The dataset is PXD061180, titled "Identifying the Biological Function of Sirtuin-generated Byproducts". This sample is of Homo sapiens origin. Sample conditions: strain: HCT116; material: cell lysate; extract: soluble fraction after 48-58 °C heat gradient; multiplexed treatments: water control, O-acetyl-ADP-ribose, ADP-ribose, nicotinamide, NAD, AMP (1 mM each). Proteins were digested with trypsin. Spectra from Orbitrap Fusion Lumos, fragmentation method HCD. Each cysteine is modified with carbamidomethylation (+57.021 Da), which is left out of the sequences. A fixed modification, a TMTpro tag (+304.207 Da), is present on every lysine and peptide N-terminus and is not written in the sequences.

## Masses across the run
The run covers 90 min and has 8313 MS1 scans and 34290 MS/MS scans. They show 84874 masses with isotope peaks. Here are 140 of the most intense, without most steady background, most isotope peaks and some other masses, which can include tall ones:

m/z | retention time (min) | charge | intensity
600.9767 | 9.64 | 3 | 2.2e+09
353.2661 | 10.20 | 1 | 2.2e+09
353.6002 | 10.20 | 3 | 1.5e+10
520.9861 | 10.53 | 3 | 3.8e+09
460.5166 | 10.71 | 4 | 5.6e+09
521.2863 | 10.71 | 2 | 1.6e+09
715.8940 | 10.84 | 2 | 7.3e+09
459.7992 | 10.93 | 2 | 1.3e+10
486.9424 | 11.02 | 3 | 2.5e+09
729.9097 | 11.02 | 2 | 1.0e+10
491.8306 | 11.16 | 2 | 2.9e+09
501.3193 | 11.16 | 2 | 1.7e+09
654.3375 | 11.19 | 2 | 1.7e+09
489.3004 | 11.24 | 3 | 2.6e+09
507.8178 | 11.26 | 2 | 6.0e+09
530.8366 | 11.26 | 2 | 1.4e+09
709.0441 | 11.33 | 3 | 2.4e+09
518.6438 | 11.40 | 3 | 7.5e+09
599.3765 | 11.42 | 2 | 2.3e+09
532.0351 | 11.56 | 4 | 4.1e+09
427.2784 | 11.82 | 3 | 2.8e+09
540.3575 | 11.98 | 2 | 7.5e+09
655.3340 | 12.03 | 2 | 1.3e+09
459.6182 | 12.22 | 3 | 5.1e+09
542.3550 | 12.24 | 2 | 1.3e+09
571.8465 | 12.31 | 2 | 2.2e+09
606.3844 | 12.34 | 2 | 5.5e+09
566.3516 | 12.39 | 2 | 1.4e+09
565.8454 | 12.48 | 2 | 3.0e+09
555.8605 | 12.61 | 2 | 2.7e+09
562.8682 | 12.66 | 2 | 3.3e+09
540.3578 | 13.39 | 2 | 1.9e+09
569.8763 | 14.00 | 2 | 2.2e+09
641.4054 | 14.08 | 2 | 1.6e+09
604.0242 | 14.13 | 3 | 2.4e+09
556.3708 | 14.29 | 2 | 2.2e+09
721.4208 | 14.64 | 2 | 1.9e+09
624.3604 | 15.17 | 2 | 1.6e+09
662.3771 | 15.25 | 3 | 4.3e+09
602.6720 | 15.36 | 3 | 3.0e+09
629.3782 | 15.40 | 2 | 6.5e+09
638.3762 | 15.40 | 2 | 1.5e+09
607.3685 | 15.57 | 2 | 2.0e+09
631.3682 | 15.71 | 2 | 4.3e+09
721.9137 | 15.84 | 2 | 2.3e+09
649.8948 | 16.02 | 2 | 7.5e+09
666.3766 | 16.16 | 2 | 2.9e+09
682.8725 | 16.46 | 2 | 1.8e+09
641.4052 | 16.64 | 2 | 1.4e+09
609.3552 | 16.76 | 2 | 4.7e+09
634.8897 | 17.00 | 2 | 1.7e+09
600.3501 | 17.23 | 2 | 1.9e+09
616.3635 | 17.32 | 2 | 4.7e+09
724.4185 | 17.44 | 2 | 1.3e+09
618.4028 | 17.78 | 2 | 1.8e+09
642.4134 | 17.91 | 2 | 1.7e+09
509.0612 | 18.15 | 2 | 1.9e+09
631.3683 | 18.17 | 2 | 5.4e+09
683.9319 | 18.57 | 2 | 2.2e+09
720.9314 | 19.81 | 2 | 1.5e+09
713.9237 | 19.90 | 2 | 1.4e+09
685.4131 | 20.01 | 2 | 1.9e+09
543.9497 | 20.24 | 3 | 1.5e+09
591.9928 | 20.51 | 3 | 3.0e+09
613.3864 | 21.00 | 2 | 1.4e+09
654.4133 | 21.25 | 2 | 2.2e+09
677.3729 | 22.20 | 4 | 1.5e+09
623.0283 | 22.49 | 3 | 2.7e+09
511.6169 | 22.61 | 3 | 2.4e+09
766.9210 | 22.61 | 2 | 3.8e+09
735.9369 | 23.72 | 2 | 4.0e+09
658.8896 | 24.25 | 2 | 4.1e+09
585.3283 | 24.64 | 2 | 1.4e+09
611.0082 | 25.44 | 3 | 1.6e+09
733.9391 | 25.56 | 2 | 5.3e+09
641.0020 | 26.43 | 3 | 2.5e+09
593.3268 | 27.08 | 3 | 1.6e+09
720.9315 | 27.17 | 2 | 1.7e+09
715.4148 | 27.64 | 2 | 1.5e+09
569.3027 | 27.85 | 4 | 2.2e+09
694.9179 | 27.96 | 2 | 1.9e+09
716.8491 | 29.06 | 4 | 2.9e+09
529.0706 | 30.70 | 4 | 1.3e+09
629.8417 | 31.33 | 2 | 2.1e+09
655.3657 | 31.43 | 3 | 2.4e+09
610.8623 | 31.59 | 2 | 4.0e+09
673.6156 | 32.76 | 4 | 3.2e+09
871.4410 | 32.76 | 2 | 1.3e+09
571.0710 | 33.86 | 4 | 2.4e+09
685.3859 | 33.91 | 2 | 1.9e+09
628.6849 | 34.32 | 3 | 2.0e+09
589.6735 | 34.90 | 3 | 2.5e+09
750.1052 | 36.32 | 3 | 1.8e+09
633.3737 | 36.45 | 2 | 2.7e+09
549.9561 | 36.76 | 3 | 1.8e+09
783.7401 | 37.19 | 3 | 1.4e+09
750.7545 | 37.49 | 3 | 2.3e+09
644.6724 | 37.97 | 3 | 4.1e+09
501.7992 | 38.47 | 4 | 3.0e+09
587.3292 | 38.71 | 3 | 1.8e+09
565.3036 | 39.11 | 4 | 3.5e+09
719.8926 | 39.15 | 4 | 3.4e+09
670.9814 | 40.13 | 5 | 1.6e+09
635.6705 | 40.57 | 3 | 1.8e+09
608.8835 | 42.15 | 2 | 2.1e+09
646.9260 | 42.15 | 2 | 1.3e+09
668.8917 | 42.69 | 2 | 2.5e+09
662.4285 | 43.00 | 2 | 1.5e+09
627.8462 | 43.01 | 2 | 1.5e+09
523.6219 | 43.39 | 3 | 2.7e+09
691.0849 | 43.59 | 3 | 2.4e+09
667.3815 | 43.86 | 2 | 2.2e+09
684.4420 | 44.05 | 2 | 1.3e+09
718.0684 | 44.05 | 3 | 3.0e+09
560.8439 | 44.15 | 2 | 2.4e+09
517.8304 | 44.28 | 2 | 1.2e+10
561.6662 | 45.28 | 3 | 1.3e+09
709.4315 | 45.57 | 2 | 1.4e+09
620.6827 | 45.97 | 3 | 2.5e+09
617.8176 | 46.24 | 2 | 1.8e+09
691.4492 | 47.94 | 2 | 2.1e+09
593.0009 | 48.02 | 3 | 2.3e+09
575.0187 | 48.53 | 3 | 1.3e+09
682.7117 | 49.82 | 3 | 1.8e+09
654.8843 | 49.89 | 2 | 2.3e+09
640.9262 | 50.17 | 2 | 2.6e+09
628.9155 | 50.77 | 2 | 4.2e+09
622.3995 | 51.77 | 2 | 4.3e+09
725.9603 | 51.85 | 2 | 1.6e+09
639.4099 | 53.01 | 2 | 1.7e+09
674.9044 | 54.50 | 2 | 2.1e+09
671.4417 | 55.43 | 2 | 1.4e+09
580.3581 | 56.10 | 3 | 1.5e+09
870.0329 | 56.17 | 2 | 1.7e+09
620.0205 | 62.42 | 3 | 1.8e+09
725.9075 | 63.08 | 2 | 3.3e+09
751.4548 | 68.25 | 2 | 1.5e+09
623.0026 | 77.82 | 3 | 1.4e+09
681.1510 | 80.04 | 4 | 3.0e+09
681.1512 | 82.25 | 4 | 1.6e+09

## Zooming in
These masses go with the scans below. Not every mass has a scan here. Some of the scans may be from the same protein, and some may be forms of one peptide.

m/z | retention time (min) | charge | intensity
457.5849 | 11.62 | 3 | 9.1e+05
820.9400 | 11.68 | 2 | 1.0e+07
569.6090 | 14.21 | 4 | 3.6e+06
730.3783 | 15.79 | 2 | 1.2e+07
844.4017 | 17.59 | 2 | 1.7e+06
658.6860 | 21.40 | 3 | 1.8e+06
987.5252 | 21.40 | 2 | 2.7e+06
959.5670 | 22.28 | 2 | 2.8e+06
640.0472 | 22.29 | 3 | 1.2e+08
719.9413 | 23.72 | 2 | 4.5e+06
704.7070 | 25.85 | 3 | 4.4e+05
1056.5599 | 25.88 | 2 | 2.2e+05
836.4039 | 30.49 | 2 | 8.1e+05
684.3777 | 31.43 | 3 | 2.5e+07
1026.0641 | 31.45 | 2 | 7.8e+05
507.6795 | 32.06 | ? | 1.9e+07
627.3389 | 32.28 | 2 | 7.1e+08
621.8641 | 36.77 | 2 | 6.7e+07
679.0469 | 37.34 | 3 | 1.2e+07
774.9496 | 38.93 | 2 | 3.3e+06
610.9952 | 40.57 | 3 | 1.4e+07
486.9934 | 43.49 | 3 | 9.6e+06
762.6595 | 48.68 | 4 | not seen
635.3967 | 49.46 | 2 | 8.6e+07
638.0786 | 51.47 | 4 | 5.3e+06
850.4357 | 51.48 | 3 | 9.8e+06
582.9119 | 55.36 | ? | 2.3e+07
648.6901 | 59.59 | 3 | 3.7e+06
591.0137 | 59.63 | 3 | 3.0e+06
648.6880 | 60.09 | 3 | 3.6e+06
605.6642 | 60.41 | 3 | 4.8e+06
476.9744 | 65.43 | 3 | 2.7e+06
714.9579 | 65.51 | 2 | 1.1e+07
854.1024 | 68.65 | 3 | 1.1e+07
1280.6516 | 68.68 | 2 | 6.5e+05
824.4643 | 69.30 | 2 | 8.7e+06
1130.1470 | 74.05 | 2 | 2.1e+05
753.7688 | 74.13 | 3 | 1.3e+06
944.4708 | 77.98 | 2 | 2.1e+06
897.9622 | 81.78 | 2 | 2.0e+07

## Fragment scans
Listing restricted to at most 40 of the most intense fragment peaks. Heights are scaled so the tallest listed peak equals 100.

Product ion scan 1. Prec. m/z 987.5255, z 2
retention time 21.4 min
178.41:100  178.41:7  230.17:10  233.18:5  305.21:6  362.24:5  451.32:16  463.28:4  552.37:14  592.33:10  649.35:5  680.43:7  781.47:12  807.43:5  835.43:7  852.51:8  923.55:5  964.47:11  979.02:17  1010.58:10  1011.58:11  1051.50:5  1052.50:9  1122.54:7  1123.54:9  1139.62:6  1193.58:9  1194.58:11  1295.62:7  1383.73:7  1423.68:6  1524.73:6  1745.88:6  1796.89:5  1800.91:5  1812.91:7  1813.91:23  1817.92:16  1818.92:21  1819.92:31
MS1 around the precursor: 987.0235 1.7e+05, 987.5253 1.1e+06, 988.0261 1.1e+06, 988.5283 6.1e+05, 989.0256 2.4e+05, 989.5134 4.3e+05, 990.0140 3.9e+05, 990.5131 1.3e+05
Ranking:
#1 GTEGWESAATQTK (confident)
Source protein: Trinucleotide repeat-containing gene 6B protein (TNRC6B, Q9UPQ9)
Assigned peaks:
mz,ion
451.32,y1 +K
552.37,y2 +T
680.43,y3 +Q
781.47,y4 +T
852.51,y5 +A
923.55,y6 +A
1010.58,y7 +S
1139.62,y8 +E
362.24,b1 +G
463.28,b2 +T
592.33,b3 +E
649.35,b4 +G
835.43,b5 +W
964.47,b6 +E
1051.50,b7 +S
1122.54,b8 +A
1193.58,b9 +A
807.43,a5
979.02,prec-NH3 2+
305.21,tag ion
1011.58,y7 M+1
1123.54,b8 M+1
1194.58,b9 M+1

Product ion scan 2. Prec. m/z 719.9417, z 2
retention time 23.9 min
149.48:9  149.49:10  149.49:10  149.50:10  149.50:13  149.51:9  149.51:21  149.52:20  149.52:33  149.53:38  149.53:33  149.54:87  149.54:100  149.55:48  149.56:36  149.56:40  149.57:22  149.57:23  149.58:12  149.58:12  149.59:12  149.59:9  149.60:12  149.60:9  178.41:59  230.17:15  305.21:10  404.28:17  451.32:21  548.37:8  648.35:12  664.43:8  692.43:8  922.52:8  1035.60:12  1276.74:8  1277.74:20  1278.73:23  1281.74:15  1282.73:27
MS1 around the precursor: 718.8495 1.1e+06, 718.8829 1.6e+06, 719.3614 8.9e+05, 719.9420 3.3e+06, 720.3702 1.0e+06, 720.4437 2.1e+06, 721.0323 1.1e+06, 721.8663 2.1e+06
Ranking:
#1 VIEEGGVK (leaning)
Source protein: Neuronal-specific septin-3 (SEPTIN3, Q9UH03), if the peptide is right
Assigned peaks:
mz,ion
451.32,y1 +K
664.43,y4 +GGV
922.52,y6 +EE
1035.60,y7 +I
404.28,b1 +V
305.21,tag ion

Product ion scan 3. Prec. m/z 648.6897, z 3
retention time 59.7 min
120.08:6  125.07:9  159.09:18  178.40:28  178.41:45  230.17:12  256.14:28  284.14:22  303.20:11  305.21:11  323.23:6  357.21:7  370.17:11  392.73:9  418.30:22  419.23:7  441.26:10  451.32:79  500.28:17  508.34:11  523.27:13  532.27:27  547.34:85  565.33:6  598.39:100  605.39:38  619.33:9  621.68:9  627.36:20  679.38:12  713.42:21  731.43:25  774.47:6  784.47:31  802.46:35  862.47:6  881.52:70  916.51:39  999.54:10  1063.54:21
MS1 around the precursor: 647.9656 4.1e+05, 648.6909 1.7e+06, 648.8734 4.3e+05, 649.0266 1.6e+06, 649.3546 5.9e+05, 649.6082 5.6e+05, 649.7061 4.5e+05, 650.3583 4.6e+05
Ranking:
#1 LEPSANM[+15.9949]PWFK (confident)
Source protein: Elongation factor 1-alpha 1 (EEF1A1, P68104) (or a close relative)
Assigned peaks:
mz,ion
451.32,y1 +K
598.39,y2 +F
784.47,y3 +W
881.52,y4 +P
441.26,y4 2+
418.30,b1 +L
547.34,b2 +E
731.43,b4 +PS
802.46,b5 +A
916.51,b6 +N
1063.54,b7 +M[+15.9949]
713.42,b4-H2O
999.54,b7-CH4SO
774.47,a5
627.36,prec-CH4SO 3+
256.14,int. PW-CO
284.14,int. PW
370.17,int. PSAN
120.08,imm. F
159.09,imm. W
305.21,tag ion

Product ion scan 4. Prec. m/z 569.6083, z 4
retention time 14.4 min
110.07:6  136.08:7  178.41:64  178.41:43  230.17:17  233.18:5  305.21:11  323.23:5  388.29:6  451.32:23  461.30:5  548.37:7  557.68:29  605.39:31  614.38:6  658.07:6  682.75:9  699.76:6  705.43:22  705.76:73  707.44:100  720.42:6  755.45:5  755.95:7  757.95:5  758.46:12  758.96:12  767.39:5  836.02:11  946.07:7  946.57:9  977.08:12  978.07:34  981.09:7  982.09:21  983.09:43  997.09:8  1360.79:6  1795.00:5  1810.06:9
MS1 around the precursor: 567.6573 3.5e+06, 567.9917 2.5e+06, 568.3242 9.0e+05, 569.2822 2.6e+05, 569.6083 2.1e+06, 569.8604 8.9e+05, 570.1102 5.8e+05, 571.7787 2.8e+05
Ranking:
#1 SGKKLEDGPK (fairly confident)
Source protein: Elongation factor 1-alpha 1 (EEF1A1, P68104) (or a close relative)
Assigned peaks:
mz,ion
451.32,y1 +K
548.37,y2 +P
605.39,y3 +G
720.42,y4 +D
836.02,b7 2+
557.68,b7 3+
305.21,tag ion

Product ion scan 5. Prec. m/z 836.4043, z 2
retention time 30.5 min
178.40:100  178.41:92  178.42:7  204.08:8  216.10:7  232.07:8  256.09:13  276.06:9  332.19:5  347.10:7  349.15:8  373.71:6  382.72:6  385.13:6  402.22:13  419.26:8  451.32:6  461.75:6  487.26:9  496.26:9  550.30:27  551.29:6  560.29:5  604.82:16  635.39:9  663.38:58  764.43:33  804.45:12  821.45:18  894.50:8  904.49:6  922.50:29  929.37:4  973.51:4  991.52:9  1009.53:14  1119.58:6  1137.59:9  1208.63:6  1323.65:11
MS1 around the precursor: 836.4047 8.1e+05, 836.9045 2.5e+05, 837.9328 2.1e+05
Ranking:
#1 NMITGTSQADCAV (confident)
Source protein: Elongation factor 1-alpha 1 (EEF1A1, P68104) (or a close relative)
Assigned peaks:
mz,ion
349.15,y3 +CAV
419.26,b1 +N
550.30,b2 +M
663.38,b3 +I
764.43,b4 +T
821.45,b5 +G
922.50,b6 +T
1009.53,b7 +S
1137.59,b8 +Q
1208.63,b9 +A
1323.65,b10 +D
904.49,b6-H2O
991.52,b7-H2O
1119.58,b8-H2O
635.39,a3
894.50,a6
204.08,int. CA-CO
216.10,int. SQ
232.07,int. CA
276.06,int. DC
347.10,int. ADC

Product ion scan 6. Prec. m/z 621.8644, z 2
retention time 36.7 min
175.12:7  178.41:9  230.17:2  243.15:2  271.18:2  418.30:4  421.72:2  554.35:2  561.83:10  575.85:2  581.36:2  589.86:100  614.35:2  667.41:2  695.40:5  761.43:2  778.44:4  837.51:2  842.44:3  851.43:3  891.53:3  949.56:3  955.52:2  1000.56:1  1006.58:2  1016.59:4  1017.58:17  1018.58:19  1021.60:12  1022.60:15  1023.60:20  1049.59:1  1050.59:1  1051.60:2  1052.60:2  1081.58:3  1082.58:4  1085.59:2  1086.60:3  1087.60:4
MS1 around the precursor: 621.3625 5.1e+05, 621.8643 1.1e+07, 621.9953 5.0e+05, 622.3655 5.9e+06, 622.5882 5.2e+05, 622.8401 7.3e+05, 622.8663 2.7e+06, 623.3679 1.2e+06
Ranking:
#1 LYNM[+15.9949]IIR (fairly confident)
Source protein: Calpain small subunit 1 (CAPNS1, P04632)
Assigned peaks:
mz,ion
175.12,y1 +R
418.30,b1 +L
581.36,b2 +Y
695.40,b3 +N
842.44,b4 +M[+15.9949]
955.52,b5 +I
271.18,y2-NH3
761.43,y6-CH4SO
778.44,b4-CH4SO
891.53,b5-CH4SO
1050.59,b6-H2O
667.41,a3
589.86,prec-CH4SO 2+
1051.60,b6-H2O M+1
1052.60,b6-H2O M+2

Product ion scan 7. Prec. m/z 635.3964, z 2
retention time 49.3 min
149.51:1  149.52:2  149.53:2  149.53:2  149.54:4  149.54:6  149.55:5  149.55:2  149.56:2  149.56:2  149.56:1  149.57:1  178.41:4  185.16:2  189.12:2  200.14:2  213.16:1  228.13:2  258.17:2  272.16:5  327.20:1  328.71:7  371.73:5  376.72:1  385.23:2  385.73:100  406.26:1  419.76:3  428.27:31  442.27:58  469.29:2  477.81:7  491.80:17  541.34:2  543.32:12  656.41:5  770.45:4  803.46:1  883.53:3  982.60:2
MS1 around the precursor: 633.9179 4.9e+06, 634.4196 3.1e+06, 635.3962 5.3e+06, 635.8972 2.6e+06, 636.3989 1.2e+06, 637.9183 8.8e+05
Ranking:
#1 THINIVVIG (confident)
Source protein: Elongation factor 1-alpha 1 (EEF1A1, P68104) (or a close relative)
Assigned peaks:
mz,ion
189.12,y2 +IG
406.26,b1 +T
543.32,b2 +H
656.41,b3 +I
770.45,b4 +N
385.73,b4 2+
883.53,b5 +I
442.27,b5 2+
982.60,b6 +V
491.80,b6 2+
541.34,b7 2+ +V
376.72,b4-H2O 2+
185.16,int. IV-CO
200.14,int. IN-CO
213.16,int. IV
228.13,int. IN
327.20,int. NIV

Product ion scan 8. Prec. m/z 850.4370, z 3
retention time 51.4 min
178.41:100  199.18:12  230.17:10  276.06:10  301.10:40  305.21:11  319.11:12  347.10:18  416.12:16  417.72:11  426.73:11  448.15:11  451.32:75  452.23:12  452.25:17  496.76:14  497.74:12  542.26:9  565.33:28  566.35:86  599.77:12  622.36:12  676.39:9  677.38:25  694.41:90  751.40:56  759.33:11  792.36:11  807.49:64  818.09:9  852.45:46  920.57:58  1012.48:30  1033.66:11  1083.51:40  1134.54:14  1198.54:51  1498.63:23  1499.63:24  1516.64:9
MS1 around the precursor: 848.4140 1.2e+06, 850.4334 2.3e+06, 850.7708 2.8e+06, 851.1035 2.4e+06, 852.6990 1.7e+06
Ranking:
#1 M[+15.9949]LGETCADCGTILLQDK (confident)
Source protein: Protein ZNRD2 (ZNRD2, O60232)
Assigned peaks:
mz,ion
451.32,y1 +K
566.35,y2 +D
694.41,y3 +Q
807.49,y4 +L
920.57,y5 +L
1033.66,y6 +I
452.25,b1 +M[+15.9949]
565.33,b2 +L
622.36,b3 +G
751.40,b4 +E
852.45,b5 +T
1012.48,b6 +C
1083.51,b7 +A
1198.54,b8 +D
1516.64,b11 +CGT
676.39,y3-H2O
677.38,y3-NH3
1134.54,b8-CH4SO
1498.63,b11-H2O
276.06,int. DC
301.10,int. CGT-H2O
319.11,int. CGT
347.10,int. CAD
448.15,int. GETC
305.21,tag ion
1499.63,b11-H2O M+1

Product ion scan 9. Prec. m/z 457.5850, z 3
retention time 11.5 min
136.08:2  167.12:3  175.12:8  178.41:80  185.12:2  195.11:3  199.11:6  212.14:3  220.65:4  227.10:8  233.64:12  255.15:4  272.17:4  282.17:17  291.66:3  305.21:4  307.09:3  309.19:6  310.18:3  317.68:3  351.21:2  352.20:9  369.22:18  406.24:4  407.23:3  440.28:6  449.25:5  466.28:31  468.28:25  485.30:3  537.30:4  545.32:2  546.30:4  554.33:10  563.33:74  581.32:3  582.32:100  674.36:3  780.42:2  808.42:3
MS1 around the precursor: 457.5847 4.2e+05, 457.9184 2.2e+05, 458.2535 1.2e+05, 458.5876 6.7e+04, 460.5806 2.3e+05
Ranking:
#1 YNPEPPPPR (confident)
Source protein: Calpain small subunit 1 (CAPNS1, P04632)
Assigned peaks:
mz,ion
175.12,y1 +R
272.17,y2 +P
369.22,y3 +P
185.12,y3 2+
466.28,y4 +P
233.64,y4 2+
563.33,y5 +P
282.17,y5 2+
468.28,b1 +Y
582.32,b2 +N
808.42,b4 +PE
255.15,y2-NH3
351.21,y3-H2O
352.20,y3-NH3
449.25,y4-NH3
546.30,y5-NH3
674.36,y6-H2O
440.28,a1
554.33,a2
780.42,a4
167.12,int. PP-CO
195.11,int. PP
199.11,int. PE-CO
227.10,int. PE
136.08,imm. Y
305.21,tag ion

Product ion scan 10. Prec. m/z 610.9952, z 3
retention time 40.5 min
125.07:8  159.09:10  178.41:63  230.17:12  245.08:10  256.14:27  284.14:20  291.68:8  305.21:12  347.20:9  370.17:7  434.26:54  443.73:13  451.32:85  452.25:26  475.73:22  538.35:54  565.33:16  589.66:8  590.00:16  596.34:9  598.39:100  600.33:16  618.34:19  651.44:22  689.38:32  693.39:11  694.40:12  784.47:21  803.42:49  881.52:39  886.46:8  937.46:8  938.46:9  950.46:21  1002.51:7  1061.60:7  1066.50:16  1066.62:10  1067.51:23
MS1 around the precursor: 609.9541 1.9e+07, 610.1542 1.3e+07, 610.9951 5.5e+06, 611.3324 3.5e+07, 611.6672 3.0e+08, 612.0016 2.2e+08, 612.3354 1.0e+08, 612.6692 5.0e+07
Relative to scan 3, the neutral mass is about 113.08 Da lighter. Shared peaks include that scan's y1, y2, y3 and y4. Moved by the same mass: that scan's b2 to 434.26 (b1 here), b4 to 618.34 (b3 here), b5 to 689.38 (b4 here), b6 to 803.42 (b5 here), b7 to 950.46 (b6 here).
Ranking:
#1 EPSANM[+15.9949]PWFK (confident)
Source protein: Elongation factor 1-alpha 1 (EEF1A1, P68104) (or a close relative)
Assigned peaks:
mz,ion
451.32,y1 +K
598.39,y2 +F
784.47,y3 +W
881.52,y4 +P
434.26,b1 +E
618.34,b3 +PS
689.38,b4 +A
803.42,b5 +N
950.46,b6 +M[+15.9949]
600.33,b3-H2O
886.46,b6-CH4SO
589.66,prec-CH4SO 3+
256.14,int. PW-CO
284.14,int. PW
370.17,int. PSAN
159.09,imm. W
305.21,tag ion
590.00,prec-CH4SO 3+ M+1

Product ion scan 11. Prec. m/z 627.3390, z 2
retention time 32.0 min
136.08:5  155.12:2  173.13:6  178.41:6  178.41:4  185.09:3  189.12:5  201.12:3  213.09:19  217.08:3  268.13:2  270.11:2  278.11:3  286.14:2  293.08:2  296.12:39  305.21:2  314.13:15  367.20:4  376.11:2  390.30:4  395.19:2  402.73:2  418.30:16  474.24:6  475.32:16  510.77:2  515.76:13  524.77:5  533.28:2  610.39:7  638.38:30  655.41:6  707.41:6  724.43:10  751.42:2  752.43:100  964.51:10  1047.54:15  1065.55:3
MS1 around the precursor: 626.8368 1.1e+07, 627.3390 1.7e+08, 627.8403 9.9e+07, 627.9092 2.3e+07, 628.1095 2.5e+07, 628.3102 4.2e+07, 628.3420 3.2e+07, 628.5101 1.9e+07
Ranking:
#1 IGYNPDTVA (confident)
Source protein: Elongation factor 1-alpha 1 (EEF1A1, P68104) (or a close relative)
Assigned peaks:
mz,ion
189.12,y2 +VA
418.30,b1 +I
475.32,b2 +G
638.38,b3 +Y
752.43,b4 +N
964.51,b6 +PD
1065.55,b7 +T
1047.54,b7-H2O
390.30,a1
610.39,a3
724.43,a4
173.13,int. TV-CO
185.09,int. PD-CO
201.12,int. TV
213.09,int. PD
217.08,int. DT
278.11,int. YN
296.12,int. PDT-H2O
314.13,int. PDT
136.08,imm. Y
305.21,tag ion

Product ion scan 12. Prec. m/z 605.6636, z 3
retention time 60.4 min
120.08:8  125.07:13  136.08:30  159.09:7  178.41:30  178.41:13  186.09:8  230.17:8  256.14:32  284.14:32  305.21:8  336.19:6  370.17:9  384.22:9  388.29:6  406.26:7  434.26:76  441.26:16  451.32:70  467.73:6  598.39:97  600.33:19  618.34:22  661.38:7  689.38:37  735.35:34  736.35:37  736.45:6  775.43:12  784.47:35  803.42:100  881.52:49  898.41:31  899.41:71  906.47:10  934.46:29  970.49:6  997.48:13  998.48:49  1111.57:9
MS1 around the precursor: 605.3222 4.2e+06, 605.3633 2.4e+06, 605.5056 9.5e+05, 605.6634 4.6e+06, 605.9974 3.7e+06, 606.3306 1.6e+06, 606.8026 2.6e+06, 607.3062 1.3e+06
Against scan 10, the neutral mass is about 15.99 Da lighter. Shared peaks include scan 10's b1, b3, b4, b5, y1, y2, y3 and y4. Shifted by that mass: that scan's b6 to 934.46.
Ranking:
#1 EPSANMPWFK (confident)
Source protein: Elongation factor 1-alpha 1 (EEF1A1, P68104) (or a close relative)
Assigned peaks:
mz,ion
451.32,y1 +K
598.39,y2 +F
784.47,y3 +W
881.52,y4 +P
441.26,y4 2+
434.26,b1 +E
618.34,b3 +PS
689.38,b4 +A
803.42,b5 +N
934.46,b6 +M
384.22,y3-NH3 2+
600.33,b3-H2O
406.26,a1
661.38,a4
775.43,a5
906.47,a6
186.09,int. AN
256.14,int. PW-CO
284.14,int. PW
370.17,int. PSAN
120.08,imm. F
159.09,imm. W
305.21,tag ion

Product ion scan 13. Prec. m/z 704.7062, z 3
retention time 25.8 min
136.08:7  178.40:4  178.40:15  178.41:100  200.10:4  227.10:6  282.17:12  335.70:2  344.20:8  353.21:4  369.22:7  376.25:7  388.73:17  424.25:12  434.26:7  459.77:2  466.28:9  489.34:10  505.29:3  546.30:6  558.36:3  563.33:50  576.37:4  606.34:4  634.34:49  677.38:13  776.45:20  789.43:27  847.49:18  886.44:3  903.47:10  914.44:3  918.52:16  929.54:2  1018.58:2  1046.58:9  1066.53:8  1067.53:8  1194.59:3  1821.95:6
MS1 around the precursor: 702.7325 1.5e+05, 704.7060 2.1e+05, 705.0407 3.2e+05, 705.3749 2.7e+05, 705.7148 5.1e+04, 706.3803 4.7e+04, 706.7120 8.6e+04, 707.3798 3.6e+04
Compared with scan 9, the neutral mass is about 741.36 Da heavier. The peaks in common include that scan's y3, y4, y5 and y5 2+.
Ranking:
#1 AISEAAAQYNPEPPPPR (confident)
Source protein: Calpain small subunit 1 (CAPNS1, P04632)
Assigned peaks:
mz,ion
369.22,y3 +PPR
466.28,y4 +P
563.33,y5 +P
282.17,y5 2+
789.43,y7 +PE
903.47,y8 +N
1066.53,y9 +Y
1194.59,y10 +Q
376.25,b1 +A
489.34,b2 +I
576.37,b3 +S
776.45,b5 +EA
847.49,b6 +A
918.52,b7 +A
1046.58,b8 +Q
546.30,y5-NH3
886.44,y8-NH3
558.36,b3-H2O
1018.58,a8
200.10,int. AQ
227.10,int. PE
136.08,imm. Y
1067.53,y9 M+1

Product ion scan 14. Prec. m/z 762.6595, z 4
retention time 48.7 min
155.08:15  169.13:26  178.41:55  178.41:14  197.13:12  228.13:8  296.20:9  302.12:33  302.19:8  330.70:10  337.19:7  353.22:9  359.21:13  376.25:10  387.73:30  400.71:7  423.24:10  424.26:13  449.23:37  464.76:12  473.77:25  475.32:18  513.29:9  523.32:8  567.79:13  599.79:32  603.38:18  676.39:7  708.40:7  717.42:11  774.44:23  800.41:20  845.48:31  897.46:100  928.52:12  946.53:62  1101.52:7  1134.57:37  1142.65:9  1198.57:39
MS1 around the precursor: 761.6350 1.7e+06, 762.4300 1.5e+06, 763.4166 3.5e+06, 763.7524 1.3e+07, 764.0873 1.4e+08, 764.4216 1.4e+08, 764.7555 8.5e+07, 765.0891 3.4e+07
Ranking:
#1 AVQGGGATPVVGAVQGPVPGM[+15.9949]PPMTQAPR (fairly confident)
Source protein: U1 small nuclear ribonucleoprotein A (SNRPA, P09012)
Assigned peaks:
mz,ion
800.41,y7
400.71,y7 2+
897.46,y8 +P
449.23,y8 2+
1101.52,y10 +GM[+15.9949]
1198.57,y11 +P
599.79,y11 2+
376.25,b1 +A
475.32,b2 +V
603.38,b3 +Q
717.42,b5 +GG
774.44,b6 +G
845.48,b7 +A
946.53,b8 +T
1142.65,b10 +PV
1134.57,y11-CH4SO
567.79,y11-CH4SO 2+
928.52,b8-H2O
155.08,int. GP
169.13,int. PV-CO
197.13,int. PV
228.13,int. VQ
296.20,int. PVV
302.12,int. PGM[+15.9949]
353.22,int. PVVG
424.26,int. PVVGA
523.32,int. PVVGAV

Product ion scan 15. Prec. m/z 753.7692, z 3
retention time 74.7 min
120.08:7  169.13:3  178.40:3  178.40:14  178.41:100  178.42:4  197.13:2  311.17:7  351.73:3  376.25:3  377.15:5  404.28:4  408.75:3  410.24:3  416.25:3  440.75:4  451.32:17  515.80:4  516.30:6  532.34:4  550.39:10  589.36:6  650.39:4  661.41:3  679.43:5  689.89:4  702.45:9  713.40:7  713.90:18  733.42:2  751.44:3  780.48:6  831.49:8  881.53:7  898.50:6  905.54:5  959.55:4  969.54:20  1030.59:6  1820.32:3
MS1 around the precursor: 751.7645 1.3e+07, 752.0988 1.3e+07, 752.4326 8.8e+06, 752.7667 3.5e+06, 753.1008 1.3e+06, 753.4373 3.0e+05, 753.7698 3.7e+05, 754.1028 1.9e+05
Ranking:
#1 M[+15.9949]VVTFAPVNVTTEVK (confident)
Source protein: Elongation factor 1-alpha 1 (EEF1A1, P68104) (or a close relative)
Assigned peaks:
mz,ion
451.32,y1 +K
550.39,y2 +V
679.43,y3 +E
780.48,y4 +T
881.53,y5 +T
650.39,b3 +M[+15.9949]VV
751.44,b4 +T
898.50,b5 +F
969.54,b6 +A
733.42,b4-H2O
905.54,b6-CH4SO
311.17,int. PVN
410.24,int. PVNV
120.08,imm. F

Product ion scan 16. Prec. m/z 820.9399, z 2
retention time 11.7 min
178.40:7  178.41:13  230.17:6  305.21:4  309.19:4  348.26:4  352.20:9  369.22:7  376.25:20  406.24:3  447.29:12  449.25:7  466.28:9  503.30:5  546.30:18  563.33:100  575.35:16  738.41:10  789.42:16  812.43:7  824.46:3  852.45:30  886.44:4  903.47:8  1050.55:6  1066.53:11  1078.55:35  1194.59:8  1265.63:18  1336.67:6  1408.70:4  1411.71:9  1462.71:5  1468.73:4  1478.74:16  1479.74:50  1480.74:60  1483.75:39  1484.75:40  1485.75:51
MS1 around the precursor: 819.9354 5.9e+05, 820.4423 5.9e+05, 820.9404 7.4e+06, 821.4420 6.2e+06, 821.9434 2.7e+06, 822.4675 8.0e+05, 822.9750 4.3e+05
Against scan 9, this peptide measures about 270.13 Da heavier. The peaks in common include that scan's y3, y4 and y5. Shifted by that mass: that scan's b1 to 738.41 (b4 here), b2 to 852.45 (b5 here), b4 to 1078.55 (b7 here).
Ranking:
#1 AAQYNPEPPPPR (confident)
Source protein: Calpain small subunit 1 (CAPNS1, P04632)
Assigned peaks:
mz,ion
369.22,y3 +PPR
466.28,y4 +P
563.33,y5 +P
789.42,y7 +PE
903.47,y8 +N
1066.53,y9 +Y
1194.59,y10 +Q
1265.63,y11 +A
376.25,b1 +A
447.29,b2 +A
575.35,b3 +Q
738.41,b4 +Y
852.45,b5 +N
1078.55,b7 +PE
352.20,y3-NH3
449.25,y4-NH3
546.30,y5-NH3
886.44,y8-NH3
348.26,a1
824.46,a5
1050.55,a7
812.43,prec-NH3 2+
305.21,tag ion

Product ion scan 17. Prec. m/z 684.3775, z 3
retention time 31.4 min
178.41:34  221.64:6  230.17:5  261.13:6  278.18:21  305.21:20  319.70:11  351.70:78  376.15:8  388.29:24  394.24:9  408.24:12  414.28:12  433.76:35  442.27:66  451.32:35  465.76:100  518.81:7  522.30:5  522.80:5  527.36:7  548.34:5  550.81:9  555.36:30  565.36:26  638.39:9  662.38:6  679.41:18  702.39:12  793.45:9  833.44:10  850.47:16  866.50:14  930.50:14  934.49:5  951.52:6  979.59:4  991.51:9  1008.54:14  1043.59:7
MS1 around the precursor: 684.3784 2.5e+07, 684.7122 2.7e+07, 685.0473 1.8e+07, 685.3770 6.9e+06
Ranking:
#1 HIM[+15.9949]IDLGTGNNNK (confident)
Source protein: Thioredoxin-like protein 4A (TXNL4A, P83876)
Assigned peaks:
mz,ion
451.32,y1 +K
565.36,y2 +N
679.41,y3 +N
793.45,y4 +N
850.47,y5 +G
951.52,y6 +T
1008.54,y7 +G
442.27,b1 +H
221.64,b1 2+
555.36,b2 +I
278.18,b2 2+
702.39,b3 +M[+15.9949]
351.70,b3 2+
408.24,b4 2+ +I
930.50,b5 +D
465.76,b5 2+
1043.59,b6 +L
522.30,b6 2+
550.81,b7 2+ +G
548.34,y2-NH3
662.38,y3-NH3
833.44,y5-NH3
934.49,y6-NH3
991.51,y7-NH3
638.39,b3-CH4SO
866.50,b5-CH4SO
979.59,b6-CH4SO
414.28,a1
527.36,a2
261.13,int. IM[+15.9949]
376.15,int. M[+15.9949]ID
305.21,tag ion
522.80,b6 2+ M+1

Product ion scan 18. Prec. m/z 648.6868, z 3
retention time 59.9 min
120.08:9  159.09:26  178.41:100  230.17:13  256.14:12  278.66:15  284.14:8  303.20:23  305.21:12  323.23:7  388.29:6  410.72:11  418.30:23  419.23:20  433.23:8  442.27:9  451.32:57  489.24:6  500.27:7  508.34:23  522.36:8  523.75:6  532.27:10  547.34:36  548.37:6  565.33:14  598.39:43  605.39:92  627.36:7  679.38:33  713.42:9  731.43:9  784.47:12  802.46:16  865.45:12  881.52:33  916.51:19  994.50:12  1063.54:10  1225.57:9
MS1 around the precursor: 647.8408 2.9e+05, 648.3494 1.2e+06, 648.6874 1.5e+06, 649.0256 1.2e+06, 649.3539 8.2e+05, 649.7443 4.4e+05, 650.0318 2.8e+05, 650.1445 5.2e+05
Same precursor as scan 3 and at about the same time. The peaks in common include that scan's b4, b5, b6, b7, y1, y2, y3 and y4.
Ranking:
#1 LEPSANM[+15.9949]PWFK (confident)
Source protein: Elongation factor 1-alpha 1 (EEF1A1, P68104) (or a close relative)
Assigned peaks:
mz,ion
451.32,y1 +K
598.39,y2 +F
784.47,y3 +W
881.52,y4 +P
418.30,b1 +L
547.34,b2 +E
731.43,b4 +PS
802.46,b5 +A
916.51,b6 +N
1063.54,b7 +M[+15.9949]
713.42,b4-H2O
627.36,prec-CH4SO 3+
120.08,imm. F
159.09,imm. W
305.21,tag ion

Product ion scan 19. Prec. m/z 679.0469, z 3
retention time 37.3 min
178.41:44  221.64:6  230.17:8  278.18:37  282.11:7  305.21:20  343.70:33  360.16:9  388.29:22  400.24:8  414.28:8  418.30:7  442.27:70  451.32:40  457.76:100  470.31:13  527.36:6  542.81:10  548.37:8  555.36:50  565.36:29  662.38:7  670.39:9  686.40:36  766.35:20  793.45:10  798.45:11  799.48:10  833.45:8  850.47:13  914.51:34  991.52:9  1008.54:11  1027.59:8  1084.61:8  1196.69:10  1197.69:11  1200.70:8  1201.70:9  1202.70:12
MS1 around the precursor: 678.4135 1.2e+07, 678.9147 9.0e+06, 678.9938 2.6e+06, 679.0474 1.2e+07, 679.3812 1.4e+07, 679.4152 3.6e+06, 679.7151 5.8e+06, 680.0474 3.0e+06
Compared with scan 17, this peptide measures about 15.99 Da lighter. The peaks in common include that scan's b1 2+, b2, b2 2+, y1, y2, y4, y5 and y7. Moved by the same mass, divided by the ion's charge: that scan's b3 to 686.40, b3 2+ to 343.70, b4 2+ to 400.24, b5 to 914.51, b5 2+ to 457.76.
Ranking:
#1 HIMIDLGTGNNNK (confident)
Source protein: Thioredoxin-like protein 4A (TXNL4A, P83876)
Assigned peaks:
mz,ion
451.32,y1 +K
565.36,y2 +N
793.45,y4 +NN
850.47,y5 +G
1008.54,y7 +GT
442.27,b1 +H
221.64,b1 2+
555.36,b2 +I
278.18,b2 2+
686.40,b3 +M
343.70,b3 2+
799.48,b4 +I
400.24,b4 2+
914.51,b5 +D
457.76,b5 2+
1027.59,b6 +L
1084.61,b7 +G
542.81,b7 2+
662.38,y3-NH3
833.45,y5-NH3
991.52,y7-NH3
414.28,a1
527.36,a2
360.16,int. MID
305.21,tag ion

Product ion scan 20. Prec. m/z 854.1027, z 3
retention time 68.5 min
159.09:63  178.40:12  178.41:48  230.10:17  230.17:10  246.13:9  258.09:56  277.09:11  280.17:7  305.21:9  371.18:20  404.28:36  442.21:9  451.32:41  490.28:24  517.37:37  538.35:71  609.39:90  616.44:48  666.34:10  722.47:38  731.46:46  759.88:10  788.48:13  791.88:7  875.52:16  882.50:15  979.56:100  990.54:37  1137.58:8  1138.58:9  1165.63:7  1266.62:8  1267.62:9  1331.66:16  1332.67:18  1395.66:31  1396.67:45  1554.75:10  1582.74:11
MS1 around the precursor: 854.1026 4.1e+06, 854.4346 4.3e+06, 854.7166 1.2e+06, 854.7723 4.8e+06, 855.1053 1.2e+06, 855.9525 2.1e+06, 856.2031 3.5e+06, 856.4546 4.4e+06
Ranking:
#1 VIVDGSDM[+15.9949]EEWPCIASK (confident)
Source protein: Trinucleotide repeat-containing gene 6B protein (TNRC6B, Q9UPQ9)
Assigned peaks:
mz,ion
451.32,y1 +K
538.35,y2 +S
609.39,y3 +A
722.47,y4 +I
882.50,y5 +C
979.56,y6 +P
490.28,y6 2+
1165.63,y7 +W
404.28,b1 +V
517.37,b2 +I
616.44,b3 +V
731.46,b4 +D
788.48,b5 +G
875.52,b6 +S
990.54,b7 +D
1137.58,b8 +M[+15.9949]
1266.62,b9 +E
1395.66,b10 +E
1331.66,b10-CH4SO
230.10,int. PC-CO
258.09,int. PC
277.09,int. M[+15.9949]E
371.18,int. PCI
442.21,int. PCIA
159.09,imm. W
305.21,tag ion
1138.58,b8 M+1
1267.62,b9 M+1
1332.67,b10-CH4SO M+1
1396.67,b10 M+1

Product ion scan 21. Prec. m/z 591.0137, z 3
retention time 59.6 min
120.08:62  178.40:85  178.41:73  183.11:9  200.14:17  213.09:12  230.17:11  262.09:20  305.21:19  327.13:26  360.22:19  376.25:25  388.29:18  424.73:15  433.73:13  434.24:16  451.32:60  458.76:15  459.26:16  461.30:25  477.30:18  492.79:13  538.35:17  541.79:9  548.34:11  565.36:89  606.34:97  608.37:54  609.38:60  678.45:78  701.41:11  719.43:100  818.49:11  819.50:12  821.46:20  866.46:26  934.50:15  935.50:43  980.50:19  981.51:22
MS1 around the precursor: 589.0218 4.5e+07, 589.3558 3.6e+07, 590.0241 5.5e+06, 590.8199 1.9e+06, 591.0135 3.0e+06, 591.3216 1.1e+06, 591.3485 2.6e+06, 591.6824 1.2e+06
Ranking:
#1 ATELM[+15.9949]NILNK (confident)
Source protein: Calpain small subunit 1 (CAPNS1, P04632)
Assigned peaks:
mz,ion
451.32,y1 +K
565.36,y2 +N
678.45,y3 +L
376.25,b1 +A
477.30,b2 +T
606.34,b3 +E
719.43,b4 +L
866.46,b5 +M[+15.9949]
980.50,b6 +N
548.34,y2-NH3
701.41,b4-H2O
262.09,int. M[+15.9949]N
305.21,tag ion
981.51,b6 M+1

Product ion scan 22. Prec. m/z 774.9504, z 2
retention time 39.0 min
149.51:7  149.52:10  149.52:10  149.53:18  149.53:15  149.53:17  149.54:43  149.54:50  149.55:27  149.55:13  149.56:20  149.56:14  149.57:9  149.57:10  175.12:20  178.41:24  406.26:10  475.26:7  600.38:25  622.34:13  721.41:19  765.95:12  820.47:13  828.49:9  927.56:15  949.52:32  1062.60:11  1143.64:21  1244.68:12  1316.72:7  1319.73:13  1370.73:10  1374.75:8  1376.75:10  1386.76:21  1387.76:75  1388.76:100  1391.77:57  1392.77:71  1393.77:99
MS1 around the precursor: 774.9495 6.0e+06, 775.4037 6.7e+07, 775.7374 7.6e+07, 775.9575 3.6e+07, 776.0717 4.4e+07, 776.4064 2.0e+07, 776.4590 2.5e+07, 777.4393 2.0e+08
Ranking:
#1 TSEVVEIQALR (confident)
Source protein: HSPB1-associated protein 1 (HSPBAP1, Q96EW2)
Assigned peaks:
mz,ion
175.12,y1 +R
600.38,y5
828.49,y7 +VE
927.56,y8 +V
1143.64,y10 +SE
406.26,b1 +T
622.34,b3 +SE
721.41,b4 +V
820.47,b5 +V
949.52,b6 +E
1062.60,b7 +I
765.95,prec-H2O 2+

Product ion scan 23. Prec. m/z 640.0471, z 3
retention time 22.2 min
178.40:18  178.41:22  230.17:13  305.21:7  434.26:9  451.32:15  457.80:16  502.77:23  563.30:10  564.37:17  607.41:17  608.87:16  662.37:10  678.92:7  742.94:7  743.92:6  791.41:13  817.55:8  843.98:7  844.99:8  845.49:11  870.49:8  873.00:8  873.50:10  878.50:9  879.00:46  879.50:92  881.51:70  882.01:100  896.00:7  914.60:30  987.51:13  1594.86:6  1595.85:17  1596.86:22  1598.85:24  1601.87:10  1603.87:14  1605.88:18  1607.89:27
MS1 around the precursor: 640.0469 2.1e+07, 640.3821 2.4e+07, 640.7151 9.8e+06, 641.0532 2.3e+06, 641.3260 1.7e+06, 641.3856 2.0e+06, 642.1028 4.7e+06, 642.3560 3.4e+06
Ranking:
#1 EEVEGRPPIGVK (confident)
Source protein: AP-1 complex subunit mu-2 (AP1M2, Q9Y6Q5)
Assigned peaks:
mz,ion
451.32,y1 +K
607.41,y3 +GV
817.55,y5 +PI
914.60,y6 +P
457.80,y6 2+
564.37,y8 2+ +GR
742.94,y11 2+ +EVE
434.26,b1 +E
563.30,b2 +E
662.37,b3 +V
791.41,b4 +E
502.77,b6 2+ +GR
987.51,b6-NH3
305.21,tag ion

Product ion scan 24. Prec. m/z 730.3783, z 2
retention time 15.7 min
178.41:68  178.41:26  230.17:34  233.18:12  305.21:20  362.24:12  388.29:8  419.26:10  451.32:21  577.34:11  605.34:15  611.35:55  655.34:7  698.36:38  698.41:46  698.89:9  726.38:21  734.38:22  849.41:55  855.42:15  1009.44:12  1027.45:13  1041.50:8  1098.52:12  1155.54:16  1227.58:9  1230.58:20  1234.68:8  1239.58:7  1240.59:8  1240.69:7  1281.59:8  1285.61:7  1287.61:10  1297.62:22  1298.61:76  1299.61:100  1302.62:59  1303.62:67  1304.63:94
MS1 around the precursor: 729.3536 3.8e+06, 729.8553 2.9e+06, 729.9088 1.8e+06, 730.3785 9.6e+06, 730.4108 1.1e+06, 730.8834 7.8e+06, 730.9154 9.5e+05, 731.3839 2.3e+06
Ranking:
#1 GGWEDCK (confident)
Source protein: Trinucleotide repeat-containing gene 6B protein (TNRC6B, Q9UPQ9)
Assigned peaks:
mz,ion
451.32,y1 +K
611.35,y2 +C
726.38,y3 +D
855.42,y4 +E
1041.50,y5 +W
1098.52,y6 +G
362.24,b1 +G
419.26,b2 +G
605.34,b3 +W
734.38,b4 +E
849.41,b5 +D
1009.44,b6 +C
577.34,a3
305.21,tag ion

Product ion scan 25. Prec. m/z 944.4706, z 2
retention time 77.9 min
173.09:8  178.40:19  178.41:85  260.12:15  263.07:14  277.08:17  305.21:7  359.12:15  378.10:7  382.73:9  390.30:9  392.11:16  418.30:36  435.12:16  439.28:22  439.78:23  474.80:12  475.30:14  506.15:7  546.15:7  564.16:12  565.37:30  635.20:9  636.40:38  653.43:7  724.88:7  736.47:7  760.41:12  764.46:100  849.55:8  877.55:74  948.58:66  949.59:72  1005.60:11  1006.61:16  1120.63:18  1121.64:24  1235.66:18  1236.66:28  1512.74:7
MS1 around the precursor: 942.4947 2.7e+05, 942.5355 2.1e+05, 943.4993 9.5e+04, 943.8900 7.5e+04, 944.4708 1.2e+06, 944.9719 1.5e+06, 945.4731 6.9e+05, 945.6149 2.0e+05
Ranking:
#1 LFAQLAGDDM[+15.9949]EVSAT (confident)
Source protein: Calpain small subunit 1 (CAPNS1, P04632)
Assigned peaks:
mz,ion
418.30,b1 +L
565.37,b2 +F
636.40,b3 +A
764.46,b4 +Q
877.55,b5 +L
948.58,b6 +A
1005.60,b7 +G
1120.63,b8 +D
1235.66,b9 +D
173.09,y2-H2O
260.12,y3-H2O
390.30,a1
736.47,a4
849.55,a5
263.07,int. DM[+15.9949]
277.08,int. M[+15.9949]E
359.12,int. AGDD
378.10,int. DDM[+15.9949]
392.11,int. DM[+15.9949]E
435.12,int. GDDM[+15.9949]
305.21,tag ion
949.59,b6 M+1
1121.64,b8 M+1

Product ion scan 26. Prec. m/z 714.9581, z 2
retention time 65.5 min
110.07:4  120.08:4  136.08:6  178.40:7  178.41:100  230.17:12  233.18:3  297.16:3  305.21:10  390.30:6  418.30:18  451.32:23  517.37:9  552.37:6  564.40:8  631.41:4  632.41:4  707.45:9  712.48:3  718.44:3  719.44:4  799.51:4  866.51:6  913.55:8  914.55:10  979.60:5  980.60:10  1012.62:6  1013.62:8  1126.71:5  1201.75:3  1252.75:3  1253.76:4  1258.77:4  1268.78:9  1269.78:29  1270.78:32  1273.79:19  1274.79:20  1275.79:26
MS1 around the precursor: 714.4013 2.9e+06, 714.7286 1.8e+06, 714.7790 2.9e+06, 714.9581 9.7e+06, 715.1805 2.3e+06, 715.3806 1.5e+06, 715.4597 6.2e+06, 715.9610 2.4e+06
Ranking:
#1 LVNSFLK (confident)
Source protein: Calpain small subunit 1 (CAPNS1, P04632)
Assigned peaks:
mz,ion
451.32,y1 +K
564.40,y2 +L
418.30,b1 +L
517.37,b2 +V
631.41,b3 +N
718.44,b4 +S
390.30,a1
120.08,imm. F
305.21,tag ion

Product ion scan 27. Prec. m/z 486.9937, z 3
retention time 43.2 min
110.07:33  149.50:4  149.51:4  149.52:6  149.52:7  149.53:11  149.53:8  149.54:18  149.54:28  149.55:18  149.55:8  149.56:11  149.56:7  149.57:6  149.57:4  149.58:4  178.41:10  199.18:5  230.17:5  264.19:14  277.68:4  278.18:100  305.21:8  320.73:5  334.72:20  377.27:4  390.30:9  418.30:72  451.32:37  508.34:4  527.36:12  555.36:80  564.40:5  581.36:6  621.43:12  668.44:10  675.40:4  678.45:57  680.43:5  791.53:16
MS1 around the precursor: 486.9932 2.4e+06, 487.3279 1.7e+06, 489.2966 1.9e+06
Ranking:
#1 IHLIGGIK (confident)
Source protein: F-box DNA helicase 1 (FBH1, Q8NFZ0)
Assigned peaks:
mz,ion
451.32,y1 +K
564.40,y2 +I
621.43,y3 +G
678.45,y4 +G
791.53,y5 +I
418.30,b1 +I
555.36,b2 +H
278.18,b2 2+
668.44,b3 +L
334.72,b3 2+
390.30,a1
527.36,a2
110.07,imm. H
305.21,tag ion

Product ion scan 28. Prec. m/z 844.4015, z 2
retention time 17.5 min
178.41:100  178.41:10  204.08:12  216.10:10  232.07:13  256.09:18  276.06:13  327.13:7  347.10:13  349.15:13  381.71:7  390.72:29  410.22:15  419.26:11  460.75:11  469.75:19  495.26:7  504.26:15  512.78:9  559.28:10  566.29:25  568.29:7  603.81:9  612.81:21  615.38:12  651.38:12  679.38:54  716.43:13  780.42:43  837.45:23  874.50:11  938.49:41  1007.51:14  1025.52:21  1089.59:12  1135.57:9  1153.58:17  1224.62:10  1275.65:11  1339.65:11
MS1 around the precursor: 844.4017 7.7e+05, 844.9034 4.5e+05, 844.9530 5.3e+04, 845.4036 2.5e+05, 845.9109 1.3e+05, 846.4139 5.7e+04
Compared with scan 5, the neutral mass is about 15.99 Da heavier. The peaks in common include that scan's b1 and y3. Moved by the same mass: that scan's b2 to 566.29, b3 to 679.38, b4 to 780.42, b5 to 837.45, b6 to 938.49.
Ranking:
#1 NM[+15.9949]ITGTSQADCAV (confident)
Source protein: Elongation factor 1-alpha 1 (EEF1A1, P68104) (or a close relative)
Assigned peaks:
mz,ion
349.15,y3 +CAV
419.26,b1 +N
566.29,b2 +M[+15.9949]
679.38,b3 +I
780.42,b4 +T
837.45,b5 +G
938.49,b6 +T
1025.52,b7 +S
1153.58,b8 +Q
1224.62,b9 +A
1339.65,b10 +D
615.38,b3-CH4SO
716.43,b4-CH4SO
874.50,b6-CH4SO
1007.51,b7-H2O
1089.59,b8-CH4SO
1135.57,b8-H2O
1275.65,b10-CH4SO
651.38,a3
204.08,int. CA-CO
216.10,int. SQ
232.07,int. CA
276.06,int. DC
347.10,int. ADC

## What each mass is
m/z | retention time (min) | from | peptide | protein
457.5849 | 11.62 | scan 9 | YNPEPPPPR | CAPNS1
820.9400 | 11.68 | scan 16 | AAQYNPEPPPPR | CAPNS1
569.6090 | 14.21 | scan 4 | SGKKLEDGPK | EEF1A1 (or a close relative)
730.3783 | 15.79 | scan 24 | GGWEDCK | TNRC6B
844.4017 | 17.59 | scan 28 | NM[+15.9949]ITGTSQADCAV | EEF1A1 (or a close relative)
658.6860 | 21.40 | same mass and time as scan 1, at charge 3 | GTEGWESAATQTK | TNRC6B
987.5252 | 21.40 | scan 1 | GTEGWESAATQTK | TNRC6B
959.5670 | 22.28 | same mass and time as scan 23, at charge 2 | EEVEGRPPIGVK | AP1M2
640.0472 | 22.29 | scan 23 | EEVEGRPPIGVK | AP1M2
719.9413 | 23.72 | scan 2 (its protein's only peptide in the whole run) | VIEEGGVK (uncertain) | SEPTIN3, if the peptide is right (rests on one peptide)
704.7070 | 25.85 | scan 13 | AISEAAAQYNPEPPPPR | CAPNS1
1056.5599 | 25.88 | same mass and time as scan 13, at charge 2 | AISEAAAQYNPEPPPPR | CAPNS1
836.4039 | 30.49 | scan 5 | NMITGTSQADCAV | EEF1A1 (or a close relative)
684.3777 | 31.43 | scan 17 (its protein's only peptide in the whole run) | HIM[+15.9949]IDLGTGNNNK | TXNL4A (rests on one peptide)
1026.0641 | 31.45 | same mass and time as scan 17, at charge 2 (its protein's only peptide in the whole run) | HIM[+15.9949]IDLGTGNNNK | TXNL4A (rests on one peptide)
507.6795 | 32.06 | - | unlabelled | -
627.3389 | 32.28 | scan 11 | IGYNPDTVA | EEF1A1 (or a close relative)
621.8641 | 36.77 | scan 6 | LYNM[+15.9949]IIR | CAPNS1
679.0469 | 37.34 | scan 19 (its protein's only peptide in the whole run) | HIMIDLGTGNNNK | TXNL4A (rests on one peptide)
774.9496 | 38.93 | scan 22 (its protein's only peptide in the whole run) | TSEVVEIQALR | HSPBAP1 (rests on one peptide)
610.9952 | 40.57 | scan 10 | EPSANM[+15.9949]PWFK | EEF1A1 (or a close relative)
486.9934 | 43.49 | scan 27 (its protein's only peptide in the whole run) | IHLIGGIK | FBH1 (rests on one peptide)
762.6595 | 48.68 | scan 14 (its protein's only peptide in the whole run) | AVQGGGATPVVGAVQGPVPGM[+15.9949]PPMTQAPR | SNRPA (rests on one peptide)
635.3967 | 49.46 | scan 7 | THINIVVIG | EEF1A1 (or a close relative)
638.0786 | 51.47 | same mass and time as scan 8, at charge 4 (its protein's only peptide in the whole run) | M[+15.9949]LGETCADCGTILLQDK | ZNRD2 (rests on one peptide)
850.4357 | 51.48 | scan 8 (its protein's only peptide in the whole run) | M[+15.9949]LGETCADCGTILLQDK | ZNRD2 (rests on one peptide)
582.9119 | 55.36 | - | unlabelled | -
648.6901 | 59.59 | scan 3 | LEPSANM[+15.9949]PWFK | EEF1A1 (or a close relative)
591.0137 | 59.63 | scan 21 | ATELM[+15.9949]NILNK | CAPNS1
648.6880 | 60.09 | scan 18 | LEPSANM[+15.9949]PWFK | EEF1A1 (or a close relative)
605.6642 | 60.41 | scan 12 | EPSANMPWFK | EEF1A1 (or a close relative)
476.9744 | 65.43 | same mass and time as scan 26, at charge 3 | LVNSFLK | CAPNS1
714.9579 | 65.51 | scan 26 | LVNSFLK | CAPNS1
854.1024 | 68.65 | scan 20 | VIVDGSDM[+15.9949]EEWPCIASK | TNRC6B
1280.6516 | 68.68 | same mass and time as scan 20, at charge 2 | VIVDGSDM[+15.9949]EEWPCIASK | TNRC6B
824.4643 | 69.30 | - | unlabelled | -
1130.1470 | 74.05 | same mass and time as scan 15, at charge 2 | M[+15.9949]VVTFAPVNVTTEVK | EEF1A1 (or a close relative)
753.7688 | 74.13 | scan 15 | M[+15.9949]VVTFAPVNVTTEVK | EEF1A1 (or a close relative)
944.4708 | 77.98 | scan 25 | LFAQLAGDDM[+15.9949]EVSAT | CAPNS1
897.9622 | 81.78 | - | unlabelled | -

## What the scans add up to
- Scans 1, 20 and 24: 3 peptides of Trinucleotide repeat-containing gene 6B protein (TNRC6B, Q9UPQ9). These scans cover residues 190-206, 649-661 and 795-801 of its 1833 residues.
- Scans 3, 4, 5, 7, 10, 11, 12, 15, 18 and 28: 7 peptides of Elongation factor 1-alpha 1 (EEF1A1, P68104). These scans cover residues 6-14, 101-113, 181-189, 202-212, 276-290 and 383-392 of its 462 residues. Each could also come from a close relative.
- Scans 6, 9, 13, 16, 21, 25 and 26: 7 peptides of Calpain small subunit 1 (CAPNS1, P04632). These scans cover residues 3-9, 68-84, 104-126 and 209-215 of its 268 residues.